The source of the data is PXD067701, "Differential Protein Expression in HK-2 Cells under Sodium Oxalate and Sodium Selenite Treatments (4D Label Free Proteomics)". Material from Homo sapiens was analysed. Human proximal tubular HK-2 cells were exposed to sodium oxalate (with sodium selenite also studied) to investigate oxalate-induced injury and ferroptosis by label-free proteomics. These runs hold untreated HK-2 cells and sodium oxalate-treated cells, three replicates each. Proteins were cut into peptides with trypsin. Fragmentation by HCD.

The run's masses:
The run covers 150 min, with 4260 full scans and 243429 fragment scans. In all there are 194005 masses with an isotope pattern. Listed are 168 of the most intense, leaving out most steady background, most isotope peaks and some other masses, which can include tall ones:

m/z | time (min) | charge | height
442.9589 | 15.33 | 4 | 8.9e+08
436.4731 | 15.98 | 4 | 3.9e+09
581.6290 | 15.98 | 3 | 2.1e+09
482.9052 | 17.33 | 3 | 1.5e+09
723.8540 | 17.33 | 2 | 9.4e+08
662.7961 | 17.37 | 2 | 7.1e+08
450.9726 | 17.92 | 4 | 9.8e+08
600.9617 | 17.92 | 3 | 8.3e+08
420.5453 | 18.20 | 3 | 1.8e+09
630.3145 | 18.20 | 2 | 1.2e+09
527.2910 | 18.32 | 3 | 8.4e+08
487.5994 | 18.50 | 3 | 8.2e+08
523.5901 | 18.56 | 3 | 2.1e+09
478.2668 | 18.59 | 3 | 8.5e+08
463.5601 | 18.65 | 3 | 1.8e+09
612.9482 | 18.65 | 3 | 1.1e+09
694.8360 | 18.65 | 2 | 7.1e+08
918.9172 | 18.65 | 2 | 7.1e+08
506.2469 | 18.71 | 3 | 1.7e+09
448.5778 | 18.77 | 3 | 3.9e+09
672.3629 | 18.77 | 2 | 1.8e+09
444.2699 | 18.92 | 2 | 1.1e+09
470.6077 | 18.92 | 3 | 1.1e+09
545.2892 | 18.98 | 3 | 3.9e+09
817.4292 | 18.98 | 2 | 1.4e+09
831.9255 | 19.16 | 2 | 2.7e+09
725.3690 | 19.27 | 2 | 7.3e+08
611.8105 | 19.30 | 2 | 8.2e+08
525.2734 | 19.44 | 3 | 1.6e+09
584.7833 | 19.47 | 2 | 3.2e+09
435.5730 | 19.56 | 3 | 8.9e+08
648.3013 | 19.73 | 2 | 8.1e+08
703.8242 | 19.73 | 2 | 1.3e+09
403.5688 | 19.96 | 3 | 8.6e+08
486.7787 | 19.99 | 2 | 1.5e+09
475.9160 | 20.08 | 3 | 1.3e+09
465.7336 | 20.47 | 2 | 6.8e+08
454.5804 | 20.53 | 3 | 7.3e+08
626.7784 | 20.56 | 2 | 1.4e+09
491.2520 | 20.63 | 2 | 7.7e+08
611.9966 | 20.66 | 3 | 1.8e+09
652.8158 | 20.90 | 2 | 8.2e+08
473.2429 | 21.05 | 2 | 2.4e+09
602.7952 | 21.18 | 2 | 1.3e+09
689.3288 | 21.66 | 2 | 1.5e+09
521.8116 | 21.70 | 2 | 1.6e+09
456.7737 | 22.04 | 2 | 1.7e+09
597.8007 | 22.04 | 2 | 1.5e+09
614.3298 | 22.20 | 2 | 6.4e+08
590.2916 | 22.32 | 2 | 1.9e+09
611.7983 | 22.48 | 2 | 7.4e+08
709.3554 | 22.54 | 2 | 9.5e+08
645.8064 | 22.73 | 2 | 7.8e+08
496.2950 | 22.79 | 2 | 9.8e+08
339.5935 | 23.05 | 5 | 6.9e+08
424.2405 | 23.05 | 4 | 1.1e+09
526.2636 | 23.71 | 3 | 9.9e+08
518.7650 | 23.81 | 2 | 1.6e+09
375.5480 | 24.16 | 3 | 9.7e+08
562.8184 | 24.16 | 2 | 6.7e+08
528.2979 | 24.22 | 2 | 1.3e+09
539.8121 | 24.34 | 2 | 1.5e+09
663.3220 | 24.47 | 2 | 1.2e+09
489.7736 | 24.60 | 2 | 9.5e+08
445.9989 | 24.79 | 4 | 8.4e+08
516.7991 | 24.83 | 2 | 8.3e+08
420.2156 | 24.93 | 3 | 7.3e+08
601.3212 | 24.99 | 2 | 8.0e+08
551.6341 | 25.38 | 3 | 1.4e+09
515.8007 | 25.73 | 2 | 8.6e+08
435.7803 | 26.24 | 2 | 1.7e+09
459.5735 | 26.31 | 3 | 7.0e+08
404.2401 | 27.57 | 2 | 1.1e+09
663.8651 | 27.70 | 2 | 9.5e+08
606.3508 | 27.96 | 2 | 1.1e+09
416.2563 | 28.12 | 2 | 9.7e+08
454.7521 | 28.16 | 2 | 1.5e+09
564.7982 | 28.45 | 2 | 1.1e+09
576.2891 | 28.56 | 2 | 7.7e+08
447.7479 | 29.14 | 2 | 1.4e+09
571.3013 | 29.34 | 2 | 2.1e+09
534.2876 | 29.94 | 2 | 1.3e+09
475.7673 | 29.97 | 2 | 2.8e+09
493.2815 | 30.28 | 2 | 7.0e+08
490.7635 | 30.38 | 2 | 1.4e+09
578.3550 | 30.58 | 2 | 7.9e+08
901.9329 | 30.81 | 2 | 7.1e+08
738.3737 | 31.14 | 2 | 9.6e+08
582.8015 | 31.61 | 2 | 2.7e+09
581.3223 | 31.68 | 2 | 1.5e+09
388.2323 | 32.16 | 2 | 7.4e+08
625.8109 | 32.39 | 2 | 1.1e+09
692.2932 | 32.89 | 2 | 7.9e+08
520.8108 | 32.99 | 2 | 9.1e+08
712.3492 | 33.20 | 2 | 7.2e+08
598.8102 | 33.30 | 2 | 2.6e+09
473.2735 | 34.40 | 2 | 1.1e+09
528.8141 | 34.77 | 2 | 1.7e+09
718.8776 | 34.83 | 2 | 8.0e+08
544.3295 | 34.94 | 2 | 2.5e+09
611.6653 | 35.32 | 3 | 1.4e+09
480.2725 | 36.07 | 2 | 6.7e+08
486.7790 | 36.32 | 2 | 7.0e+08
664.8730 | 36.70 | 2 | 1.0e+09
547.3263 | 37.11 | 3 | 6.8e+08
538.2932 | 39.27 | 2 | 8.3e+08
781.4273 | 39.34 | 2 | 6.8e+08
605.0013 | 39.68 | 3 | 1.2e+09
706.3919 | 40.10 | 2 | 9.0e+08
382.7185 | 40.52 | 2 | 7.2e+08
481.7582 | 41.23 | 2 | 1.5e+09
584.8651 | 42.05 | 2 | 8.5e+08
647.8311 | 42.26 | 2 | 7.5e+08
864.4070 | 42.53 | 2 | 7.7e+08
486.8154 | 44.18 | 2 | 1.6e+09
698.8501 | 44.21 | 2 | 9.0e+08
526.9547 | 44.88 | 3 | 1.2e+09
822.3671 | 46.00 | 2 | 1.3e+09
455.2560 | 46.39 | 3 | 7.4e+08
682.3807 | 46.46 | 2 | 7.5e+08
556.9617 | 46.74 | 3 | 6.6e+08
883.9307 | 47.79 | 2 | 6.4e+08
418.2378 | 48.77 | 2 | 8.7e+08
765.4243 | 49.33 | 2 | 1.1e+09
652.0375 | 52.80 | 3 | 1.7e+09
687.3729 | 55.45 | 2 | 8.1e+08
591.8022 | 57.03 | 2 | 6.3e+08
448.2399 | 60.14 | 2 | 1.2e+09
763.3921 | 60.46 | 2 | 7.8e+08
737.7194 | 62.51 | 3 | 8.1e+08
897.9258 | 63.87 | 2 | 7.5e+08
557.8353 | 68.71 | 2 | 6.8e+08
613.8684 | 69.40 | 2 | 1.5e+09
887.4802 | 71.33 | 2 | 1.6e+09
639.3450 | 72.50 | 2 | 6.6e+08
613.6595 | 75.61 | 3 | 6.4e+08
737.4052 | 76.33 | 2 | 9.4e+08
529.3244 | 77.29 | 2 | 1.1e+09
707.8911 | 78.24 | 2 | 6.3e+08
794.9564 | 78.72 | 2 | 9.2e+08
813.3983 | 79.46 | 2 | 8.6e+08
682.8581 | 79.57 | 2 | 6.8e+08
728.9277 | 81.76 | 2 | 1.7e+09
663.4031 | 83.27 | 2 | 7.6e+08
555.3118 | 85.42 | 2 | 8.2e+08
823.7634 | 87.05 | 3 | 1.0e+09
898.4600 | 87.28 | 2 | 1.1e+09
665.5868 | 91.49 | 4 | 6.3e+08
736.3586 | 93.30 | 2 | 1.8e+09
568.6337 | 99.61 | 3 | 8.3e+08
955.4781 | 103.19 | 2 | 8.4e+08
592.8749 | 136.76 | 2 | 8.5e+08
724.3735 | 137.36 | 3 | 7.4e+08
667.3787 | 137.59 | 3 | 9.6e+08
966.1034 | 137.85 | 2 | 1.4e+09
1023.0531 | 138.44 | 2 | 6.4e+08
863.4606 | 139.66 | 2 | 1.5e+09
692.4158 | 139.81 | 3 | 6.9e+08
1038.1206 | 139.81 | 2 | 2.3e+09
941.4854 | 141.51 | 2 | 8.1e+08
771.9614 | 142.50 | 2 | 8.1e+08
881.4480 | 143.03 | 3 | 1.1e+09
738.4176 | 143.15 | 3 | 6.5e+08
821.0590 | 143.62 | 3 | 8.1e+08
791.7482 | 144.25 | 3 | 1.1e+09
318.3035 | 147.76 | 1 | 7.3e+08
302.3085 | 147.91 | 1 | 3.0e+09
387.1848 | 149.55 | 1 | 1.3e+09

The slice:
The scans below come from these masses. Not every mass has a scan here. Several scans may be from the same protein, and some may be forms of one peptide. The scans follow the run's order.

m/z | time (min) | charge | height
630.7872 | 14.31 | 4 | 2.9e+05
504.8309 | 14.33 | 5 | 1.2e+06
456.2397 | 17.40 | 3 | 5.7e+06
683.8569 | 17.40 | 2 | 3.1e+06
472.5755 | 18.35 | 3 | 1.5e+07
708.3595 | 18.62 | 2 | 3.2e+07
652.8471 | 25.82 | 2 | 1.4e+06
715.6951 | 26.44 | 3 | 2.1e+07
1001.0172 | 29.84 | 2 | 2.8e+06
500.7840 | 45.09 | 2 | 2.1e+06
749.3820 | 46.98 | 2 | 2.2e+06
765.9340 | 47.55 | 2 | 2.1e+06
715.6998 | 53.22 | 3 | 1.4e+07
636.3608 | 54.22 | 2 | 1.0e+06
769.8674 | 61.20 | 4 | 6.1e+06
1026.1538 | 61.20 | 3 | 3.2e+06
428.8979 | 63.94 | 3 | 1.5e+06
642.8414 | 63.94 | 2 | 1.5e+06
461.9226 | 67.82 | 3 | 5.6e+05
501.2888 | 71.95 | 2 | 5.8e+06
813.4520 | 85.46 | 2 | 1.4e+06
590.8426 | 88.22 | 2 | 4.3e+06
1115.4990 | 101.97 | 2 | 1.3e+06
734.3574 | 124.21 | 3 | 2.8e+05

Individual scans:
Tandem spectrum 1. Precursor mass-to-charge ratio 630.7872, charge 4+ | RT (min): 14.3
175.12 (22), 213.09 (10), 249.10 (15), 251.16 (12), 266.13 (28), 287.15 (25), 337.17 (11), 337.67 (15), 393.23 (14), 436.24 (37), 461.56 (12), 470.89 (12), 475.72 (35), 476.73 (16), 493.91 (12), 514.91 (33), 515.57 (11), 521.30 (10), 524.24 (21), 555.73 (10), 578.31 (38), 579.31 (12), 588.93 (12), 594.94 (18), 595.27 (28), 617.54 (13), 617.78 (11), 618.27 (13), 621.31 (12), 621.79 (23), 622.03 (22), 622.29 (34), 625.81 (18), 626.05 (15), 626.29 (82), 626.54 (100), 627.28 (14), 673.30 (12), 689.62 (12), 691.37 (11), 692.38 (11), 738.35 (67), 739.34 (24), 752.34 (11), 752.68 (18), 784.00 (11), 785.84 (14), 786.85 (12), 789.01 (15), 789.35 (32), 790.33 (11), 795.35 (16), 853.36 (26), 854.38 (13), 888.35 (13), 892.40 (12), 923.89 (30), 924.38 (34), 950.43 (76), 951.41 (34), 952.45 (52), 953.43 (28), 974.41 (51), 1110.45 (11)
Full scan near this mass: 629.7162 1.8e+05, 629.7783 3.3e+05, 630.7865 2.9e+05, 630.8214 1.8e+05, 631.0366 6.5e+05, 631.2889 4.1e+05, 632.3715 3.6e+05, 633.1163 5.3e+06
Putative IDs: {"HQAVHTADRPHC(cam)C(cam)PDC(cam)GQAFR": "secure"}
From: Zinc finger protein 316 (ZNF316, A6NFI3)
Peak annotations: 175.12 y1, 249.10 b2-17, 266.13 b2, 287.15 b5^2, 337.17 b3, 337.67 b6^2, 393.23 y3, 436.24 b4, 470.89 b12^3, 475.72 y8^2, 521.30 y4, 524.24 b13^3, 555.73 y9^2, 578.31 y5, 594.94 b15^3, 625.81 b11^2, 626.29 precursor-18^4, 626.54 precursor-17^4, 738.35 y6, 752.34 y19^3, 752.68 y19^3 iso1, 785.84 b13^2, 853.36 y7, 888.35 y14^2, 923.89 y15^2, 950.43 y8, 974.41 y16^2, 1110.45 y9

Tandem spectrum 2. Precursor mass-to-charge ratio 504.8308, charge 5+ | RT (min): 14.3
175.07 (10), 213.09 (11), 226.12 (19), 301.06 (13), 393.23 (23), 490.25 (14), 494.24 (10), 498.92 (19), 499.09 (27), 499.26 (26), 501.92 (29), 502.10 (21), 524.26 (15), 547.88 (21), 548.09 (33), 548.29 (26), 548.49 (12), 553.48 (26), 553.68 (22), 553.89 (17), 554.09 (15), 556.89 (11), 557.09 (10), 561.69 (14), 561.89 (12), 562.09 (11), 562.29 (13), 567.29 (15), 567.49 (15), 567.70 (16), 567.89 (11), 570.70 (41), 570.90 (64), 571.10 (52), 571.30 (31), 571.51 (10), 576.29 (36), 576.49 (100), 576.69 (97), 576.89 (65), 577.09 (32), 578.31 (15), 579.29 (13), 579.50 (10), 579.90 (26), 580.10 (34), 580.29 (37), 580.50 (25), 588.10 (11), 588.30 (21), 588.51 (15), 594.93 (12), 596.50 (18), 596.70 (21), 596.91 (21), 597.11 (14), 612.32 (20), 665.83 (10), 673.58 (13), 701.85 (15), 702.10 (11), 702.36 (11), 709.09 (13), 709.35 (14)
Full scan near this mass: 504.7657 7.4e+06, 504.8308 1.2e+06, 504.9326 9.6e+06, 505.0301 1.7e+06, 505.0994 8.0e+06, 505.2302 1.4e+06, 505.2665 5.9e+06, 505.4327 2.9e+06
Same neutral mass as scan 1, at another charge and at about the same time. Recurring here: that scan's b15^3, y3 and y5.
Putative IDs: {"HQAVHTADRPHC(cam)C(cam)PDC(cam)GQAFR": "uncertain"}
From: Zinc finger protein 316 (ZNF316, A6NFI3), if the peptide is right
Peak annotations: 393.23 y3, 548.29 b10-18^2, 578.31 y5, 594.93 b15^3

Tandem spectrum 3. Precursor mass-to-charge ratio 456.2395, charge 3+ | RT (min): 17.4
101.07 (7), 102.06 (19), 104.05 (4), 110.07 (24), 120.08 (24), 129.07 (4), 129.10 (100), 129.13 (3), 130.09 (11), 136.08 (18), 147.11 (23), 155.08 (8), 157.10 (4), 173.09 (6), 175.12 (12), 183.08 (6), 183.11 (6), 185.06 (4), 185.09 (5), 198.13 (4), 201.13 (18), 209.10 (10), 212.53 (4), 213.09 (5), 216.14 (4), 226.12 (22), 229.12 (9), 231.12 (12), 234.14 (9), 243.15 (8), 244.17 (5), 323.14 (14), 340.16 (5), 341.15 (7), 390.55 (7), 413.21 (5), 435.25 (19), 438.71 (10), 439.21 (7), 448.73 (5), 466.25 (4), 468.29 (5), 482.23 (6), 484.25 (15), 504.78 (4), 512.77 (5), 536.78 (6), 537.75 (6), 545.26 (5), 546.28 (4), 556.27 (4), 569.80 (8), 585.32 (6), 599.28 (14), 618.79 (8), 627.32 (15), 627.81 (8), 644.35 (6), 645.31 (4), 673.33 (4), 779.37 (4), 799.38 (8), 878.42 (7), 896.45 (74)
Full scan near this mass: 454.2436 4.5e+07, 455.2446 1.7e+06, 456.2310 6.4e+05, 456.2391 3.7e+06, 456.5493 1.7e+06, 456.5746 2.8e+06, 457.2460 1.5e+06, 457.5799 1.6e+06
Putative IDs: {"IDNKPSIDSYSK": "secure"}
From: ATP-dependent translocase ABCB1 (ABCB1, P08183)
Peak annotations: 129.10 y1-18, 130.09 y1-17, 136.08 imm Y, 147.11 y1, 201.13 a2, 216.14 y2-18, 229.12 b2, 234.14 y2, 413.21 PSID internal, 448.73 y8^2, 484.25 y4, 512.77 y9^2, 569.80 y10^2, 599.28 y5, 618.79 y11-17^2, 627.32 y11^2, 799.38 y7, 878.42 y8-18, 896.45 y8

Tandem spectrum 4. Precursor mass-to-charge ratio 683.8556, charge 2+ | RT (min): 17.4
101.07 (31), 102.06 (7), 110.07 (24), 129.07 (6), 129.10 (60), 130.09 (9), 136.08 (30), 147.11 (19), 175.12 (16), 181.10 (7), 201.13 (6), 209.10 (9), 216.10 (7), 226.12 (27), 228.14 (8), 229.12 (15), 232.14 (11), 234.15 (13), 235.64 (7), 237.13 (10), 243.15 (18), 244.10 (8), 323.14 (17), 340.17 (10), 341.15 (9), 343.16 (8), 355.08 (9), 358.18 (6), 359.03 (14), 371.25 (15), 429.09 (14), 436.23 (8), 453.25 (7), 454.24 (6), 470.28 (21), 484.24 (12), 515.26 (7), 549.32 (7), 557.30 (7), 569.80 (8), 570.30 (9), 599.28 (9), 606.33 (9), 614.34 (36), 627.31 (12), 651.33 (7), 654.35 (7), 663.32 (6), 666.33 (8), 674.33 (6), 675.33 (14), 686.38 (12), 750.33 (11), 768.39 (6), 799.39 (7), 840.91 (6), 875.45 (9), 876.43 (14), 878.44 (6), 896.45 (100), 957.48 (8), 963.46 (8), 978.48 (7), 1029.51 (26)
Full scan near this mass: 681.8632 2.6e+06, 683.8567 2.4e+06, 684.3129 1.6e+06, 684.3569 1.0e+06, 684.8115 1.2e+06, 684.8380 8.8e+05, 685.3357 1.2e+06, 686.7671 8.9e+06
The same neutral mass as scan 3, at another charge and at about the same time. Recurring here: scan 3's y1, y2, y4, y5, y7, y8, y10^2 and y11^2.
Putative IDs: {"IDNKPSIDSYSK": "secure"}
From: ATP-dependent translocase ABCB1 (ABCB1, P08183)
Peak annotations: 129.10 y1-18, 130.09 y1-17, 136.08 imm Y, 147.11 y1, 201.13 a2, 229.12 b2, 234.15 y2, 343.16 b3, 453.25 b4-18, 454.24 b4-17, 484.24 y4, 569.80 y10^2, 570.30 y10^2 iso1, 599.28 y5, 627.31 y11^2, 675.33 precursor-17^2, 799.39 y7, 878.44 y8-18, 896.45 y8

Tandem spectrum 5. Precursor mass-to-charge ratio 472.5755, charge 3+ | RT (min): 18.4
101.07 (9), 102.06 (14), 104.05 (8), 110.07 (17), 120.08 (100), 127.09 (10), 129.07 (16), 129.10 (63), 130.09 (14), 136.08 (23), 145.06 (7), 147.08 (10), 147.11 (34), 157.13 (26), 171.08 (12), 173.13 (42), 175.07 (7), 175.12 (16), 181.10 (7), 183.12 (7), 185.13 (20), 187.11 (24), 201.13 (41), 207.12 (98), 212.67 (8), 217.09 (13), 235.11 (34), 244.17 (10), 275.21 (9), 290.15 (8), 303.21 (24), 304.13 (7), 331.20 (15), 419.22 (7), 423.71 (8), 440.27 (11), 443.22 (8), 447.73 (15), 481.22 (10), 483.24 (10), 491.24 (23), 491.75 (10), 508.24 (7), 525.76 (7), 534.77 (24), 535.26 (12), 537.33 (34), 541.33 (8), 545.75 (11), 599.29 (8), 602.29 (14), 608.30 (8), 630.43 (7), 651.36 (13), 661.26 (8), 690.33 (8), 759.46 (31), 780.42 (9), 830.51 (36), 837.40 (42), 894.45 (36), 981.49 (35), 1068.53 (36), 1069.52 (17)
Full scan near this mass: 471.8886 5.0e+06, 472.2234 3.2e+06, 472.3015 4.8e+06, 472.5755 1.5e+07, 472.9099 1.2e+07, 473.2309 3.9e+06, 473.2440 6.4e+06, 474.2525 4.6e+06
Putative IDs: {"ISFSSGGENPHGVK": "secure"}
From: Prolyl 3-hydroxylase 2 (P3H2, Q8IVL5)
Peak annotations: 102.06 imm E, 110.07 imm H, 120.08 imm F, 129.10 y1-18, 130.09 y1-17, 147.11 y1, 173.13 a2, 183.12 b2-18, 201.13 b2, 303.21 y3, 419.22 y8^2, 440.27 y4, 447.73 y9^2, 491.24 y10^2, 525.76 y11-18^2, 534.77 y11^2, 537.33 y5, 599.29 y12-18^2, 608.30 y12^2, 651.36 y6, 780.42 y7, 894.45 y9, 981.49 y10, 1068.53 y11

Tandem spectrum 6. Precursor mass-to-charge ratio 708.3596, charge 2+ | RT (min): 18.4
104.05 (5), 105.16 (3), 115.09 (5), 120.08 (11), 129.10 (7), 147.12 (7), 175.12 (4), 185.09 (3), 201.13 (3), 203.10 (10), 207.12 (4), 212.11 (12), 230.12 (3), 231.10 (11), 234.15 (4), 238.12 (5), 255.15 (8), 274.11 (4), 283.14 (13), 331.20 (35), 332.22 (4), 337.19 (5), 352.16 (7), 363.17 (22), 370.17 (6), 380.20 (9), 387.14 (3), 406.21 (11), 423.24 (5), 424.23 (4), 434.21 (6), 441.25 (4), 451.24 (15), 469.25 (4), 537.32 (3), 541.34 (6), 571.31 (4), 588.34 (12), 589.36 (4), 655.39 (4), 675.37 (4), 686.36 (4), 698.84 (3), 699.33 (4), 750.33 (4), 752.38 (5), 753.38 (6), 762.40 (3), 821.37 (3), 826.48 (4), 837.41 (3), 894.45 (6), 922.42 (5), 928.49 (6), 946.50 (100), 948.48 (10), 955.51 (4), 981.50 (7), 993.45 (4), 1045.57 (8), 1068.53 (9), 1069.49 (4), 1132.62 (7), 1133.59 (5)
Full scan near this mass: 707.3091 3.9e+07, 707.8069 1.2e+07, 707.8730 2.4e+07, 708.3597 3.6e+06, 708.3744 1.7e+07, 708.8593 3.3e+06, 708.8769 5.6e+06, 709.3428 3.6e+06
The same neutral mass as scan 5, in a different charge state and at about the same time. The peaks in common include that scan's b2, y1, y5, y9 and y11.
Putative IDs: {"ISFSSGGENPHGVK": "favoured"}
From: Prolyl 3-hydroxylase 2 (P3H2, Q8IVL5), if the peptide is right
Peak annotations: 120.08 imm F, 129.10 y1-18, 147.12 y1, 201.13 b2, 423.24 y4-17, 537.32 y5, 762.40 y7-18, 894.45 y9, 1068.53 y11

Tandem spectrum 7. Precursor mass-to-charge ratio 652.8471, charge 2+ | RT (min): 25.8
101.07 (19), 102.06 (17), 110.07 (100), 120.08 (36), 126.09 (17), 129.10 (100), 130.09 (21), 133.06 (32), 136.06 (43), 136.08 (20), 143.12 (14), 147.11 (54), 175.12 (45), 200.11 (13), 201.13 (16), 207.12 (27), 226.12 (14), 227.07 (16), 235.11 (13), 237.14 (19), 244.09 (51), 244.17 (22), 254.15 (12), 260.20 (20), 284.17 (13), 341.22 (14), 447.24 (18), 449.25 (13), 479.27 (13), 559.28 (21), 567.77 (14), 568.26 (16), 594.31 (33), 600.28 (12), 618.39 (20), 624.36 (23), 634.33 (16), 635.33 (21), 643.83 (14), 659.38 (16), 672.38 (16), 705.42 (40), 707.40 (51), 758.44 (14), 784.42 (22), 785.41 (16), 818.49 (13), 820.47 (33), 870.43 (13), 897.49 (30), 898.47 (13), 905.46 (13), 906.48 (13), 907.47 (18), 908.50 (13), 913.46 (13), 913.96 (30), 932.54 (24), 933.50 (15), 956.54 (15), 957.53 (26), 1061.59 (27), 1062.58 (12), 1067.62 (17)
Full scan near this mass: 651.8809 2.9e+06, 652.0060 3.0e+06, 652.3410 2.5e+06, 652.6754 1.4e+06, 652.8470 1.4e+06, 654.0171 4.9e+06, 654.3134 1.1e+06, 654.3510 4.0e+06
Putative IDs: {"DQENLSSTALVK": "secure"}
From: Actin filament-associated protein 1-like 2 (AFAP1L2, Q8N4X5)
Peak annotations: 101.07 imm Q, 102.06 imm E, 129.10 y1-18, 130.09 y1-17, 147.11 y1, 227.07 b2-17, 244.09 b2, 618.39 y6, 643.83 precursor-18^2, 705.42 y7, 818.49 y8, 932.54 y9, 1061.59 y10

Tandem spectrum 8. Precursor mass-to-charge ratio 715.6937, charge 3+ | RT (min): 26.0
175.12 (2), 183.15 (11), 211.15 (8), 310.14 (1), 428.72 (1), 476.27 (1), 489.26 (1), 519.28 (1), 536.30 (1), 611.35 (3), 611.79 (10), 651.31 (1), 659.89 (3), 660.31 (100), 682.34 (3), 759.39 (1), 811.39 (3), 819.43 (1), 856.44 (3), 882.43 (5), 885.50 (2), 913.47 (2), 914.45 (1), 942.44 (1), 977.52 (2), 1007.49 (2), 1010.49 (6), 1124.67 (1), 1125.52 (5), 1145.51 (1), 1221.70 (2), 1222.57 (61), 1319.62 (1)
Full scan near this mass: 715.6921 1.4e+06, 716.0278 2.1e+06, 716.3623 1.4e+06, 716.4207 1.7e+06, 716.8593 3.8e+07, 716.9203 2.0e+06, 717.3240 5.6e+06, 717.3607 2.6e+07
Putative IDs: {"RGPPGAPGEMGPQGPPGEPGFR": "probable"}
From: Collagen alpha-2(IV) chain (COL4A2, P08572)
Peak annotations: 175.12 y1, 428.72 y8^2, 476.27 y4, 519.28 b6-17, 536.30 b6, 759.39 y7, 819.43 b9, 856.44 y8, 913.47 y9, 1007.49 b11

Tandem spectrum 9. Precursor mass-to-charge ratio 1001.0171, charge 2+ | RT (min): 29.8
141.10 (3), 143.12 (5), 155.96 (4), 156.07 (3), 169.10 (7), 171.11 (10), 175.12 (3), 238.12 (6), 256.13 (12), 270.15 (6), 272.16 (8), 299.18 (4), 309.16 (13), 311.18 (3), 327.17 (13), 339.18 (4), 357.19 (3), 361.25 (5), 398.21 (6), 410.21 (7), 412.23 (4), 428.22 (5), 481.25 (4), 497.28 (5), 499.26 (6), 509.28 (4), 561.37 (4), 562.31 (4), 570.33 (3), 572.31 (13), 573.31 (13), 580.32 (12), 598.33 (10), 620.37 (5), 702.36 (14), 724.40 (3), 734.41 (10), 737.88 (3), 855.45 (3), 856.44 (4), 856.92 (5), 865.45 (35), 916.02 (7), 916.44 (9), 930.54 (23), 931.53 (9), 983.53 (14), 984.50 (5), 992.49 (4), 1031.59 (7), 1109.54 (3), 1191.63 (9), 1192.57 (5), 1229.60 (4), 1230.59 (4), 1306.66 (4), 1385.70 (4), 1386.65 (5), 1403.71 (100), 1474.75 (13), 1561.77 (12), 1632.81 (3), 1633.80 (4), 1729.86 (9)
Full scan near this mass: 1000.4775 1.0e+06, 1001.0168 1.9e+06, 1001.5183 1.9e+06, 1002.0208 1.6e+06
Putative IDs: {"AVTPASAPDC(cam)TPVNSATTLK": "secure"}
From: Actin filament-associated protein 1-like 2 (AFAP1L2, Q8N4X5)
Peak annotations: 141.10 PA-28 internal, 143.12 a2, 169.10 PA internal, 171.11 b2, 238.12 PAS-18 internal, 256.13 PAS internal, 270.15 TPA internal, 272.16 b3, 327.17 PASA internal, 361.25 y3, 398.21 PVNS internal, 509.28 b6-18, 570.33 a7, 580.32 b7-18, 598.33 b7, 620.37 y6, 702.36 y13^2, 734.41 y7, 737.88 y14^2, 856.44 y17-18^2, 856.92 y17-17^2, 865.45 y17^2, 930.54 y9, 992.49 precursor-17^2, 1031.59 y10, 1191.63 y11, 1306.66 y12, 1385.70 y13-18, 1386.65 y13-17, 1403.71 y13, 1474.75 y14, 1561.77 y15, 1632.81 y16, 1633.80 y16 iso1, 1729.86 y17

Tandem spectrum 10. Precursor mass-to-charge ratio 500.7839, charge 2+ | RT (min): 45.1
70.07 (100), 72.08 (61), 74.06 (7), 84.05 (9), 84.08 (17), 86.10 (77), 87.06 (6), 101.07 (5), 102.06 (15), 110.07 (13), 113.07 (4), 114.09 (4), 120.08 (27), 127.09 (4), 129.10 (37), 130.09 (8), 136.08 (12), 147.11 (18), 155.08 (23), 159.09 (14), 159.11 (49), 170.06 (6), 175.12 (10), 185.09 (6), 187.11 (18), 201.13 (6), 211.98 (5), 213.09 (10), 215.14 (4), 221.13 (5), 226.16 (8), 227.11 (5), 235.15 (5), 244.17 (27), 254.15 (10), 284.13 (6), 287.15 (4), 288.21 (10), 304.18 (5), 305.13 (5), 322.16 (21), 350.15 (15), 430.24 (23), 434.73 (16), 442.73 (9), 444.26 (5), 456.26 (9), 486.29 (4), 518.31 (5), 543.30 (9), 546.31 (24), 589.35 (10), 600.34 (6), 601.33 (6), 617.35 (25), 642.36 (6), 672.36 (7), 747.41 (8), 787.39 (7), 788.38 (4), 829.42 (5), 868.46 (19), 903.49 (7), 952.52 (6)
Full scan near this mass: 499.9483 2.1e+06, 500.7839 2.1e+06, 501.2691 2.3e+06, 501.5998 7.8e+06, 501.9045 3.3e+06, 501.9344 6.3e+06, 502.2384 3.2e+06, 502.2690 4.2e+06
Putative IDs: {"PGVFGLPGEK": "probable"}
From: Collagen alpha-2(IV) chain (COL4A2, P08572)
Peak annotations: 70.07 imm P, 72.08 imm V, 84.05 imm E-18, 84.08 imm K-17, 86.10 imm L/I, 102.06 imm E, 120.08 imm F, 127.09 a2, 129.10 y1-18, 130.09 y1-17, 147.11 y1, 155.08 b2, 226.16 a3, 254.15 b3, 284.13 PGE internal, 430.24 y4, 600.34 y6, 747.41 y7, 903.49 y9

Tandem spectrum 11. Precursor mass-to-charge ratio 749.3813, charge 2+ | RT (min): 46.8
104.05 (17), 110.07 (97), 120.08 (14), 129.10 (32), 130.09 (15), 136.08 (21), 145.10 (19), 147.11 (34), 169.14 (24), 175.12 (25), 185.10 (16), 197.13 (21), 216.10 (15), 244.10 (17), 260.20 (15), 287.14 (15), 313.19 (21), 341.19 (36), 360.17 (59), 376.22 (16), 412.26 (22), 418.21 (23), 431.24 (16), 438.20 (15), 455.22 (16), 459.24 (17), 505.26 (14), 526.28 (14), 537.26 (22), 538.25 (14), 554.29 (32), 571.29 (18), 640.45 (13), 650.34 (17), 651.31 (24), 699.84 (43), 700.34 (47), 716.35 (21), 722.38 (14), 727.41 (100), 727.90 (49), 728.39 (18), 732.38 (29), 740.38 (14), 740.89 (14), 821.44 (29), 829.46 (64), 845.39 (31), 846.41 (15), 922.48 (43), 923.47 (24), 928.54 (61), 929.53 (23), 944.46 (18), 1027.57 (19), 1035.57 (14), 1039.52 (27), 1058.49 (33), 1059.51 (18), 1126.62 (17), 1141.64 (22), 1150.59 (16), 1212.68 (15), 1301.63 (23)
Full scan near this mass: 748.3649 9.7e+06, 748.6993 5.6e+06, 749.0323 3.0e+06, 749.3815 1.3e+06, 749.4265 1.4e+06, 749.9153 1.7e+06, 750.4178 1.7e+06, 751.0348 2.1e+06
Putative IDs: {"VPSGVNVEGAEVHGF": "secure"}
From: Prolyl 3-hydroxylase 2 (P3H2, Q8IVL5)
Peak annotations: 110.07 imm H, 120.08 imm F, 169.14 a2, 197.13 b2, 341.19 b4, 360.17 y3, 459.24 y4, 537.26 b6-17, 554.29 b6, 651.31 y13^2, 699.84 y14^2, 700.34 y14^2 iso1, 716.35 y7, 740.38 precursor-18^2, 821.44 b9-18, 845.39 y8, 944.46 y9, 1039.52 b11, 1058.49 y10, 1301.63 y13

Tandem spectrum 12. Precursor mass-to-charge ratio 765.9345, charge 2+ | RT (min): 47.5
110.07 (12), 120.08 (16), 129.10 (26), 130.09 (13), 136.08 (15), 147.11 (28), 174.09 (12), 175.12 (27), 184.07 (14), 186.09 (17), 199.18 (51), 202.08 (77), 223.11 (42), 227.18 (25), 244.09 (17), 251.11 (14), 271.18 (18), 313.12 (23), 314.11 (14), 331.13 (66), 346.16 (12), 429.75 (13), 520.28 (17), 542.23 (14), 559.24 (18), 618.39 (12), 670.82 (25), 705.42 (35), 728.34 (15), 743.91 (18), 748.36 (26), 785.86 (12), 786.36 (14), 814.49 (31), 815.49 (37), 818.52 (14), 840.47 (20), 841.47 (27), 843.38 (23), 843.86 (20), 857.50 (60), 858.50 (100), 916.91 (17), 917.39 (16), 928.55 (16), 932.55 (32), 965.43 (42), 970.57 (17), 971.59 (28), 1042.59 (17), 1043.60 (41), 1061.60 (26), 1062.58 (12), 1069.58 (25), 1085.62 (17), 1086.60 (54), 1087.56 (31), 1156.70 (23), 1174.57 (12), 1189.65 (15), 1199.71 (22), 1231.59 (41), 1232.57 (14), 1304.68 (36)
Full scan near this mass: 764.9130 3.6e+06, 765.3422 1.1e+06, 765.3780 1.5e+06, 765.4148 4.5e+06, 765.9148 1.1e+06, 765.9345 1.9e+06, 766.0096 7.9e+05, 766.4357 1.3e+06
Compared with scan 7, the neutral mass is about 226.17 Da heavier. Recurring here: that scan's y1, y6, y7, y9 and y10.
Putative IDs: {"ILDQENLSSTALVK": "secure"}
From: Actin filament-associated protein 1-like 2 (AFAP1L2, Q8N4X5)
Peak annotations: 129.10 y1-18, 130.09 y1-17, 147.11 y1, 199.18 a2, 227.18 b2, 618.39 y6, 705.42 y7, 818.52 y8, 932.55 y9, 1043.60 y10-18, 1061.60 y10, 1189.65 y11, 1304.68 y12

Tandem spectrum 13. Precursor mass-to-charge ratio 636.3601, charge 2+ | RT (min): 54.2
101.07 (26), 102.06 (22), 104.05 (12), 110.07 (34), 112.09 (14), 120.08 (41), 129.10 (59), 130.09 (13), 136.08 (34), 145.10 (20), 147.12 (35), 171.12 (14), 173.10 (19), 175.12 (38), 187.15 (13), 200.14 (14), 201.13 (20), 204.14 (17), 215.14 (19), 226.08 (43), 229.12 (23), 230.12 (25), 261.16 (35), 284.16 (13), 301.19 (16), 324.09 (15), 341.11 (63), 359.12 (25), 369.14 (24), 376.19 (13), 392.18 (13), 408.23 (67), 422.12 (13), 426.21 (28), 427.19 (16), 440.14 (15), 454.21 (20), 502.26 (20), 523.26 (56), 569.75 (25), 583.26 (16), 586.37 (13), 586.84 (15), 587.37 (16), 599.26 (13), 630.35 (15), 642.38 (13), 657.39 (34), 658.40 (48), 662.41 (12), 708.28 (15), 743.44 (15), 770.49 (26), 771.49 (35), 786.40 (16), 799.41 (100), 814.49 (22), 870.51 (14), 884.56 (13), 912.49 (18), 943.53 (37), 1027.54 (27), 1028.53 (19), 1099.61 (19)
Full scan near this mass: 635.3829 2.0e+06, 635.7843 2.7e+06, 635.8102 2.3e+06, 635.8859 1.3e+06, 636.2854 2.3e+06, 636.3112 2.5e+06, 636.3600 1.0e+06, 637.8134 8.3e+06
Putative IDs: {"TAGVEALQLVDR": "probable"}
From: Prolyl 3-hydroxylase 2 (P3H2, Q8IVL5)
Peak annotations: 101.07 imm Q, 102.06 imm E, 112.09 imm R-17, 145.10 a2, 173.10 b2, 175.12 y1, 230.12 b3, 630.35 y5, 743.44 y6, 814.49 y7, 943.53 y8, 1099.61 y10

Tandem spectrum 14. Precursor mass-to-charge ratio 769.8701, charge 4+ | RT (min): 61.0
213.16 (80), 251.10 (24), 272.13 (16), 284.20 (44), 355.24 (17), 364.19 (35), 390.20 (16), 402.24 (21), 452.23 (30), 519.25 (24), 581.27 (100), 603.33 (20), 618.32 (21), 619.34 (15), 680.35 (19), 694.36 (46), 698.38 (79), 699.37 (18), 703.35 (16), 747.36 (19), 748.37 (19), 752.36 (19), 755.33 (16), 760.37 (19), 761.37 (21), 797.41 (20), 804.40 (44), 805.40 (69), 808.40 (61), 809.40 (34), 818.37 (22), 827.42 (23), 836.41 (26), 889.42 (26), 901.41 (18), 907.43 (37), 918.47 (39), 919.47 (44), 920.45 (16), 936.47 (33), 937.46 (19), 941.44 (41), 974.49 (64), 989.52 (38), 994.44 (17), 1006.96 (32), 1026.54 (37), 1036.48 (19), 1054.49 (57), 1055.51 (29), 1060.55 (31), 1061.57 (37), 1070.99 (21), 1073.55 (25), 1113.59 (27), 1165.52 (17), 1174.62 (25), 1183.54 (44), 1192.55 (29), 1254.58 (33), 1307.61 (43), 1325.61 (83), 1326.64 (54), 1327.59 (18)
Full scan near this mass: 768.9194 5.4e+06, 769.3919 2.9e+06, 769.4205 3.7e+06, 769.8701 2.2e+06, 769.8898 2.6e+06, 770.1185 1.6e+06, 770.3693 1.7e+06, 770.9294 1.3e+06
Putative IDs: {"AVEAAHTFFVANPEHMEMQQNIENYR": "probable"}
From: Prolyl 3-hydroxylase 2 (P3H2, Q8IVL5)
Peak annotations: 452.23 y3, 581.27 y4, 680.35 b7, 694.36 y5, 808.40 y6, 809.40 b8-18, 827.42 b8, 901.41 y14-17^2, 936.47 y7, 941.44 b17^2, 974.49 b9, 1006.96 b18^2, 1070.99 b19^2, 1073.55 b10, 1183.54 b21-17^2

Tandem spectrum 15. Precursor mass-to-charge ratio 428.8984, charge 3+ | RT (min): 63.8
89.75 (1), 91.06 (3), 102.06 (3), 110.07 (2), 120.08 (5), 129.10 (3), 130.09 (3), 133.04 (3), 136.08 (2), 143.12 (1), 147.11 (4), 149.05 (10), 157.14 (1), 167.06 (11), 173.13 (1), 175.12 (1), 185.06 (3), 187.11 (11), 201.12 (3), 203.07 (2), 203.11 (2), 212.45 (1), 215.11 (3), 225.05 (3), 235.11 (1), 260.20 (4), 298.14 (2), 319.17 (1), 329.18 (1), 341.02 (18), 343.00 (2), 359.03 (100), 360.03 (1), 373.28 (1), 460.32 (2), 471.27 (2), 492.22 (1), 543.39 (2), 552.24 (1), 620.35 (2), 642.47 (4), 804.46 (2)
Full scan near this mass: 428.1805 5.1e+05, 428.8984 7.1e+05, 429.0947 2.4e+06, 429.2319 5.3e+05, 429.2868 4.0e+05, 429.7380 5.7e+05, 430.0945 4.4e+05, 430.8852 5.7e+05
Putative IDs: {"DDIHAIC(cam)SLLK": "probable"}
From: Rac GTPase-activating protein 1 (RACGAP1, Q9H0H5)
Peak annotations: 110.07 imm H, 129.10 y1-18, 130.09 y1-17, 133.04 imm C(cam), 147.11 y1, 203.07 a2, 260.20 y2, 373.28 y3, 460.32 y4, 471.27 y8^2, 552.24 b5, 620.35 y5, 804.46 y7

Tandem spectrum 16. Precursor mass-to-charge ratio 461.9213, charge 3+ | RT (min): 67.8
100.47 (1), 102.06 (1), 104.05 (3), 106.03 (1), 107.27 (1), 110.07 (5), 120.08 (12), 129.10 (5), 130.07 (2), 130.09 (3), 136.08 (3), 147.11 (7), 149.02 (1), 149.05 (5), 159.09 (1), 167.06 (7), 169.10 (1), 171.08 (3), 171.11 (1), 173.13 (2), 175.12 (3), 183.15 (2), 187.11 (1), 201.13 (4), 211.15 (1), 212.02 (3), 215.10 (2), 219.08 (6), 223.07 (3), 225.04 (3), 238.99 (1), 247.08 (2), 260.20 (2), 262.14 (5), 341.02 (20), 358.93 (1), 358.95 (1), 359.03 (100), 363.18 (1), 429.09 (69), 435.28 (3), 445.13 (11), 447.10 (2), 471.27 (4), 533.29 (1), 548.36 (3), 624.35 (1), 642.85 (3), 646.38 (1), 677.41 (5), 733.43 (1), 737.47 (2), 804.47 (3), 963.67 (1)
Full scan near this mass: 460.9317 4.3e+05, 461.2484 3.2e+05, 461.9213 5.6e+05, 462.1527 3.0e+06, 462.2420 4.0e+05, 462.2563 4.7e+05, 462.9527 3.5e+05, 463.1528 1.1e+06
Compared with scan 15, this peptide measures about 99.07 Da heavier. Shared peaks include that scan's y1, y2, y7 and y8^2.
Putative IDs: {"VDDIHAIC(cam)SLLK": "probable"}
From: Rac GTPase-activating protein 1 (RACGAP1, Q9H0H5)
Peak annotations: 110.07 imm H, 129.10 y1-18, 130.09 y1-17, 147.11 y1, 215.10 b2, 260.20 y2, 471.27 y8^2, 642.85 y11^2, 733.43 y6, 804.47 y7

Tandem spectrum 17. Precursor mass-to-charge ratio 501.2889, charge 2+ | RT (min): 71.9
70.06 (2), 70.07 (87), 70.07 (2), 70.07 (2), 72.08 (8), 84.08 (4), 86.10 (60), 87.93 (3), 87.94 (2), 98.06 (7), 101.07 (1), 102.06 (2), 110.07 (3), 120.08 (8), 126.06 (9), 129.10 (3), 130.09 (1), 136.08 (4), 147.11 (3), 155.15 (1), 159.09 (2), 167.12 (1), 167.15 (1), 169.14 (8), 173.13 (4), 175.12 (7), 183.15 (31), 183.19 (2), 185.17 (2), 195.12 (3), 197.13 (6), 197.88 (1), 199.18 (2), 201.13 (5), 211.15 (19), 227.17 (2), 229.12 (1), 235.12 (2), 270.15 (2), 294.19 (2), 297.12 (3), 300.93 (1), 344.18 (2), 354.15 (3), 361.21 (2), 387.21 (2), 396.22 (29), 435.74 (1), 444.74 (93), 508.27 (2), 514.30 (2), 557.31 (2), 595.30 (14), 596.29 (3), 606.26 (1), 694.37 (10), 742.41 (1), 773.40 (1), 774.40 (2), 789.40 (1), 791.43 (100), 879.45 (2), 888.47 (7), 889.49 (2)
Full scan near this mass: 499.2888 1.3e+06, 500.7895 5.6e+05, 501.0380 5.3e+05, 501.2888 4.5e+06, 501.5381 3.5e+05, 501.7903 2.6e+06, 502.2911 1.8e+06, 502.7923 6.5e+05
Putative IDs: {"IPPVSFWR": "secure"}
From: ATP-dependent translocase ABCB1 (ABCB1, P08183)
Peak annotations: 70.07 imm P, 72.08 imm V, 86.10 imm L/I, 120.08 imm F, 159.09 imm W, 169.14 PV-28 internal, 175.12 y1, 183.15 a2, 197.13 PV internal, 211.15 b2, 294.19 PPV internal, 344.18 y2-17, 387.21 y6-18^2, 396.22 y6^2, 435.74 y7-18^2, 444.74 y7^2, 508.27 y3, 595.30 y4, 694.37 y5, 774.40 y6-17, 791.43 y6

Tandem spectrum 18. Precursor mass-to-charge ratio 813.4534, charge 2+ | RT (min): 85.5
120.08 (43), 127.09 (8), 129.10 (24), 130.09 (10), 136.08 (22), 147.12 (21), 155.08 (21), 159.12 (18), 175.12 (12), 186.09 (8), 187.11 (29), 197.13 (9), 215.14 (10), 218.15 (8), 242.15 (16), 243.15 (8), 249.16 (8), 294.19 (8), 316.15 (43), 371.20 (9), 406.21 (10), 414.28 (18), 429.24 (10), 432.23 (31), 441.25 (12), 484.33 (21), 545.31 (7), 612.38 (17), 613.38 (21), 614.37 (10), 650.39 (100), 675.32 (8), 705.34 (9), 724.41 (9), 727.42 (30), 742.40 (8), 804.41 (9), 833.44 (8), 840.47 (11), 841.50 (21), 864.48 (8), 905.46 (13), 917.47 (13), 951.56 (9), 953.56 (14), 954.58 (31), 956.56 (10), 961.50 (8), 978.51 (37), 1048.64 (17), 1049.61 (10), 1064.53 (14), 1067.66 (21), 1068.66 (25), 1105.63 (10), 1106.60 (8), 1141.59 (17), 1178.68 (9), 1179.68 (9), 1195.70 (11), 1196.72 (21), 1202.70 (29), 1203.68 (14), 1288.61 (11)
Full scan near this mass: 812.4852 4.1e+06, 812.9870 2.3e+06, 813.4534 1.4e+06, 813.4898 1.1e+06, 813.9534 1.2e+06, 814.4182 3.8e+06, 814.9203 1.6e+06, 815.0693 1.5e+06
Putative IDs: {"GDPGPPGPPPVILPGMK": "secure"}
From: Collagen alpha-2(IV) chain (COL4A2, P08572)
Peak annotations: 129.10 y1-18, 130.09 y1-17, 147.12 y1, 432.23 y4, 545.31 y5, 650.39 y13^2, 675.32 b8, 727.42 y15^2, 951.56 y9, 1048.64 y10, 1105.63 y11, 1202.70 y12

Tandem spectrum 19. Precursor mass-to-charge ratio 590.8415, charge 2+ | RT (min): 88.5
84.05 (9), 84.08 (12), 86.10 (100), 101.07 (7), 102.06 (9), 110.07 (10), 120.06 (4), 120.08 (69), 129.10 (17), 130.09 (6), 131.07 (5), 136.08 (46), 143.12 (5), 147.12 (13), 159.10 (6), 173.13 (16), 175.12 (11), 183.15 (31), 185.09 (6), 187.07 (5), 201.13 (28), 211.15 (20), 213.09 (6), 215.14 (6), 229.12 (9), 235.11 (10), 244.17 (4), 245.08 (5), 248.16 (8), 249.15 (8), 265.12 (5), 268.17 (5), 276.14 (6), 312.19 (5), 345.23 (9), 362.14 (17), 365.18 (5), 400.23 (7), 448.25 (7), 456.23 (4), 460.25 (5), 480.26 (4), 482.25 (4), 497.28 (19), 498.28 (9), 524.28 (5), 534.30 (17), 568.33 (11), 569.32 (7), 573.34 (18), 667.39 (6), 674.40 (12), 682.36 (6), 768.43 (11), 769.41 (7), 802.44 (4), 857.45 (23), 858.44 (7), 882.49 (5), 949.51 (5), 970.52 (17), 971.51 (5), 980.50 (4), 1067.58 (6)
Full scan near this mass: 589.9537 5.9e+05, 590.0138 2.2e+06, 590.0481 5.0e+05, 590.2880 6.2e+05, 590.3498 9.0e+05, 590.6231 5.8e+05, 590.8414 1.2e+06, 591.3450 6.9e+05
Putative IDs: {"IPLGYIFETK": "secure"}
From: Exportin-1 (XPO1, O14980)
Peak annotations: 84.05 imm E-18, 84.08 imm K-17, 86.10 imm L/I, 102.06 imm E, 120.08 imm F, 129.10 y1-18, 130.09 y1-17, 136.08 imm Y, 147.12 y1, 183.15 a2, 211.15 b2, 248.16 y2, 524.28 y4, 534.30 y9^2, 857.45 y7, 970.52 y8, 1067.58 y9

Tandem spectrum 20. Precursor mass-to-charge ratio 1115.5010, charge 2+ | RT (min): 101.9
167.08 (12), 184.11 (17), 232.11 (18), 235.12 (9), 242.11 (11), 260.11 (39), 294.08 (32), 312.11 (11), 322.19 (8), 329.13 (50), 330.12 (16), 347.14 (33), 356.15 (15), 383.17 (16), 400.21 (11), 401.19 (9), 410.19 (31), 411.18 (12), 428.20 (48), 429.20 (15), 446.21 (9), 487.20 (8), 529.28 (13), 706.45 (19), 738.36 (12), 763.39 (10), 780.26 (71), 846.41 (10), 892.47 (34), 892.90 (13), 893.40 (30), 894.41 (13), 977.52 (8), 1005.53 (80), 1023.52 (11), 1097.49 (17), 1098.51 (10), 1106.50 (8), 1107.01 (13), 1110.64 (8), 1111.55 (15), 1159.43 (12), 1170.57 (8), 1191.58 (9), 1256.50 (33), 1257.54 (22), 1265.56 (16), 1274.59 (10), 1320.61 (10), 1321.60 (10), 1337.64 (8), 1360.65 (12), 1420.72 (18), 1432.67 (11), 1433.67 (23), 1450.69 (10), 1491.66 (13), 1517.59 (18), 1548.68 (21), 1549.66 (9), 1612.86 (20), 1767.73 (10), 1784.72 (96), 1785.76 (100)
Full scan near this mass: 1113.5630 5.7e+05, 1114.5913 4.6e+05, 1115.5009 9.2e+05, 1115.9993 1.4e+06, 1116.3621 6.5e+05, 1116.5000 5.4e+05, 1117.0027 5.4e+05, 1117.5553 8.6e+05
Putative IDs: {"QMSVPGIFNPHEIPEEMC(cam)D": "probable", "MQSVPGIFNPHEIPEEMC(cam)D": "outside chance"}
From: Exportin-1 (XPO1, O14980)
Peak annotations, assuming the first: 232.11 a2, 260.11 b2, 294.08 y2, 329.13 b3-18, 347.14 b3, 356.15 PEE internal, 428.20 b4-18, 446.21 b4, 529.28 PGIFN internal, 780.26 y6, 892.90 y15^2, 1106.50 precursor-18^2, 1107.01 precursor-18^2 iso1, 1159.43 y9, 1191.58 b11-17, 1256.50 y10, 1320.61 b12-17, 1337.64 b12, 1433.67 b13-17, 1517.59 y12, 1767.73 y15-17

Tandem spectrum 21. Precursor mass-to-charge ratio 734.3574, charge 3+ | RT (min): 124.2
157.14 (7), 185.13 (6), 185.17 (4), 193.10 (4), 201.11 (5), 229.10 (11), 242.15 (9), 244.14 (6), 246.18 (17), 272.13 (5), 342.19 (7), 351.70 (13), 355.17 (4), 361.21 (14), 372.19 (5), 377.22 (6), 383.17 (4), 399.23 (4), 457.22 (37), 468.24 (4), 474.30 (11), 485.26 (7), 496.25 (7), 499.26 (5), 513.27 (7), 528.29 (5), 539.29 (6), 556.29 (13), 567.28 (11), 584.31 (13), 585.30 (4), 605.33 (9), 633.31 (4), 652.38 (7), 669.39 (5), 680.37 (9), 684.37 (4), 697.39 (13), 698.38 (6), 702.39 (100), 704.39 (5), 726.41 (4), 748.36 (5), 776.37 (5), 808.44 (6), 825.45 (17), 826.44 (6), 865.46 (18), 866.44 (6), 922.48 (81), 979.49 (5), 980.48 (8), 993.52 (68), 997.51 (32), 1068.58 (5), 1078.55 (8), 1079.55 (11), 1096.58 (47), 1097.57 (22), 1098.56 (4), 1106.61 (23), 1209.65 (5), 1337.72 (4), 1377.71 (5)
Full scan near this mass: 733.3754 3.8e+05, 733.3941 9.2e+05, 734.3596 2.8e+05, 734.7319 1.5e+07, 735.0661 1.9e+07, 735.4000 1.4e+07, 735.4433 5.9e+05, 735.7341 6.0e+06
Putative IDs: no peptide assigned

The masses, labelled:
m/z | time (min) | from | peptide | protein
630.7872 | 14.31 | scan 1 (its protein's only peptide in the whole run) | HQAVHTADRPHC(cam)C(cam)PDC(cam)GQAFR | ZNF316 (rests on one peptide)
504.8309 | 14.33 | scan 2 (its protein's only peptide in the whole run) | HQAVHTADRPHC(cam)C(cam)PDC(cam)GQAFR (uncertain) | ZNF316, if the peptide is right (rests on one peptide)
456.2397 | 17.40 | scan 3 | IDNKPSIDSYSK | ABCB1
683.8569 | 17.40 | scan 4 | IDNKPSIDSYSK | ABCB1
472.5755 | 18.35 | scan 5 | ISFSSGGENPHGVK | P3H2
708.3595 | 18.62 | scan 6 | ISFSSGGENPHGVK (uncertain) | P3H2, if the peptide is right
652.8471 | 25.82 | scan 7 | DQENLSSTALVK | AFAP1L2
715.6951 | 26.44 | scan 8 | RGPPGAPGEMGPQGPPGEPGFR | COL4A2
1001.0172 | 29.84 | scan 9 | AVTPASAPDC(cam)TPVNSATTLK | AFAP1L2
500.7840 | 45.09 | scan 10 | PGVFGLPGEK | COL4A2
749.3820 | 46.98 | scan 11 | VPSGVNVEGAEVHGF | P3H2
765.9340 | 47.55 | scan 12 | ILDQENLSSTALVK | AFAP1L2
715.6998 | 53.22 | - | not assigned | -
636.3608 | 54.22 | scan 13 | TAGVEALQLVDR | P3H2
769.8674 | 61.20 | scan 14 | AVEAAHTFFVANPEHMEMQQNIENYR | P3H2
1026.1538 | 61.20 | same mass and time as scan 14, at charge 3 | AVEAAHTFFVANPEHMEMQQNIENYR | P3H2
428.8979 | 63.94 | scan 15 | DDIHAIC(cam)SLLK | RACGAP1
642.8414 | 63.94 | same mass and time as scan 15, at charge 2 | DDIHAIC(cam)SLLK | RACGAP1
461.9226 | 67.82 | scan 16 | VDDIHAIC(cam)SLLK | RACGAP1
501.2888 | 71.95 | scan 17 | IPPVSFWR | ABCB1
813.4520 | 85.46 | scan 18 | GDPGPPGPPPVILPGMK | COL4A2
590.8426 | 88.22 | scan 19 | IPLGYIFETK | XPO1
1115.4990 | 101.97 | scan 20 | QMSVPGIFNPHEIPEEMC(cam)D | XPO1
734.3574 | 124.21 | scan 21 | not assigned | -

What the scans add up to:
- Scans 3, 4 and 17: 2 peptides of ATP-dependent translocase ABCB1 (ABCB1, P08183). These scans cover residues 369-380 and 692-699 of its 1280 residues.
- Scans 5, 11, 13 and 14: 4 peptides of Prolyl 3-hydroxylase 2 (P3H2, Q8IVL5). These scans cover residues 167-192, 194-205, 411-425 and 642-655 of its 708 residues. Scan 6 may belong here too.
- Scans 7, 9 and 12: 3 peptides of Actin filament-associated protein 1-like 2 (AFAP1L2, Q8N4X5). These scans cover residues 20-33 and 772-791 of its 818 residues.
- Scans 8, 10 and 18: 3 peptides of Collagen alpha-2(IV) chain (COL4A2, P08572). These scans cover residues 971-987, 1337-1346 and 1410-1431 of its 1712 residues.
- Scans 15 and 16: 2 peptides of Rac GTPase-activating protein 1 (RACGAP1, Q9H0H5). These scans cover residues 412-423 of its 632 residues.
- Scans 19 and 20: 2 peptides of Exportin-1 (XPO1, O14980). These scans cover residues 236-245 and 1053-1071 of its 1071 residues.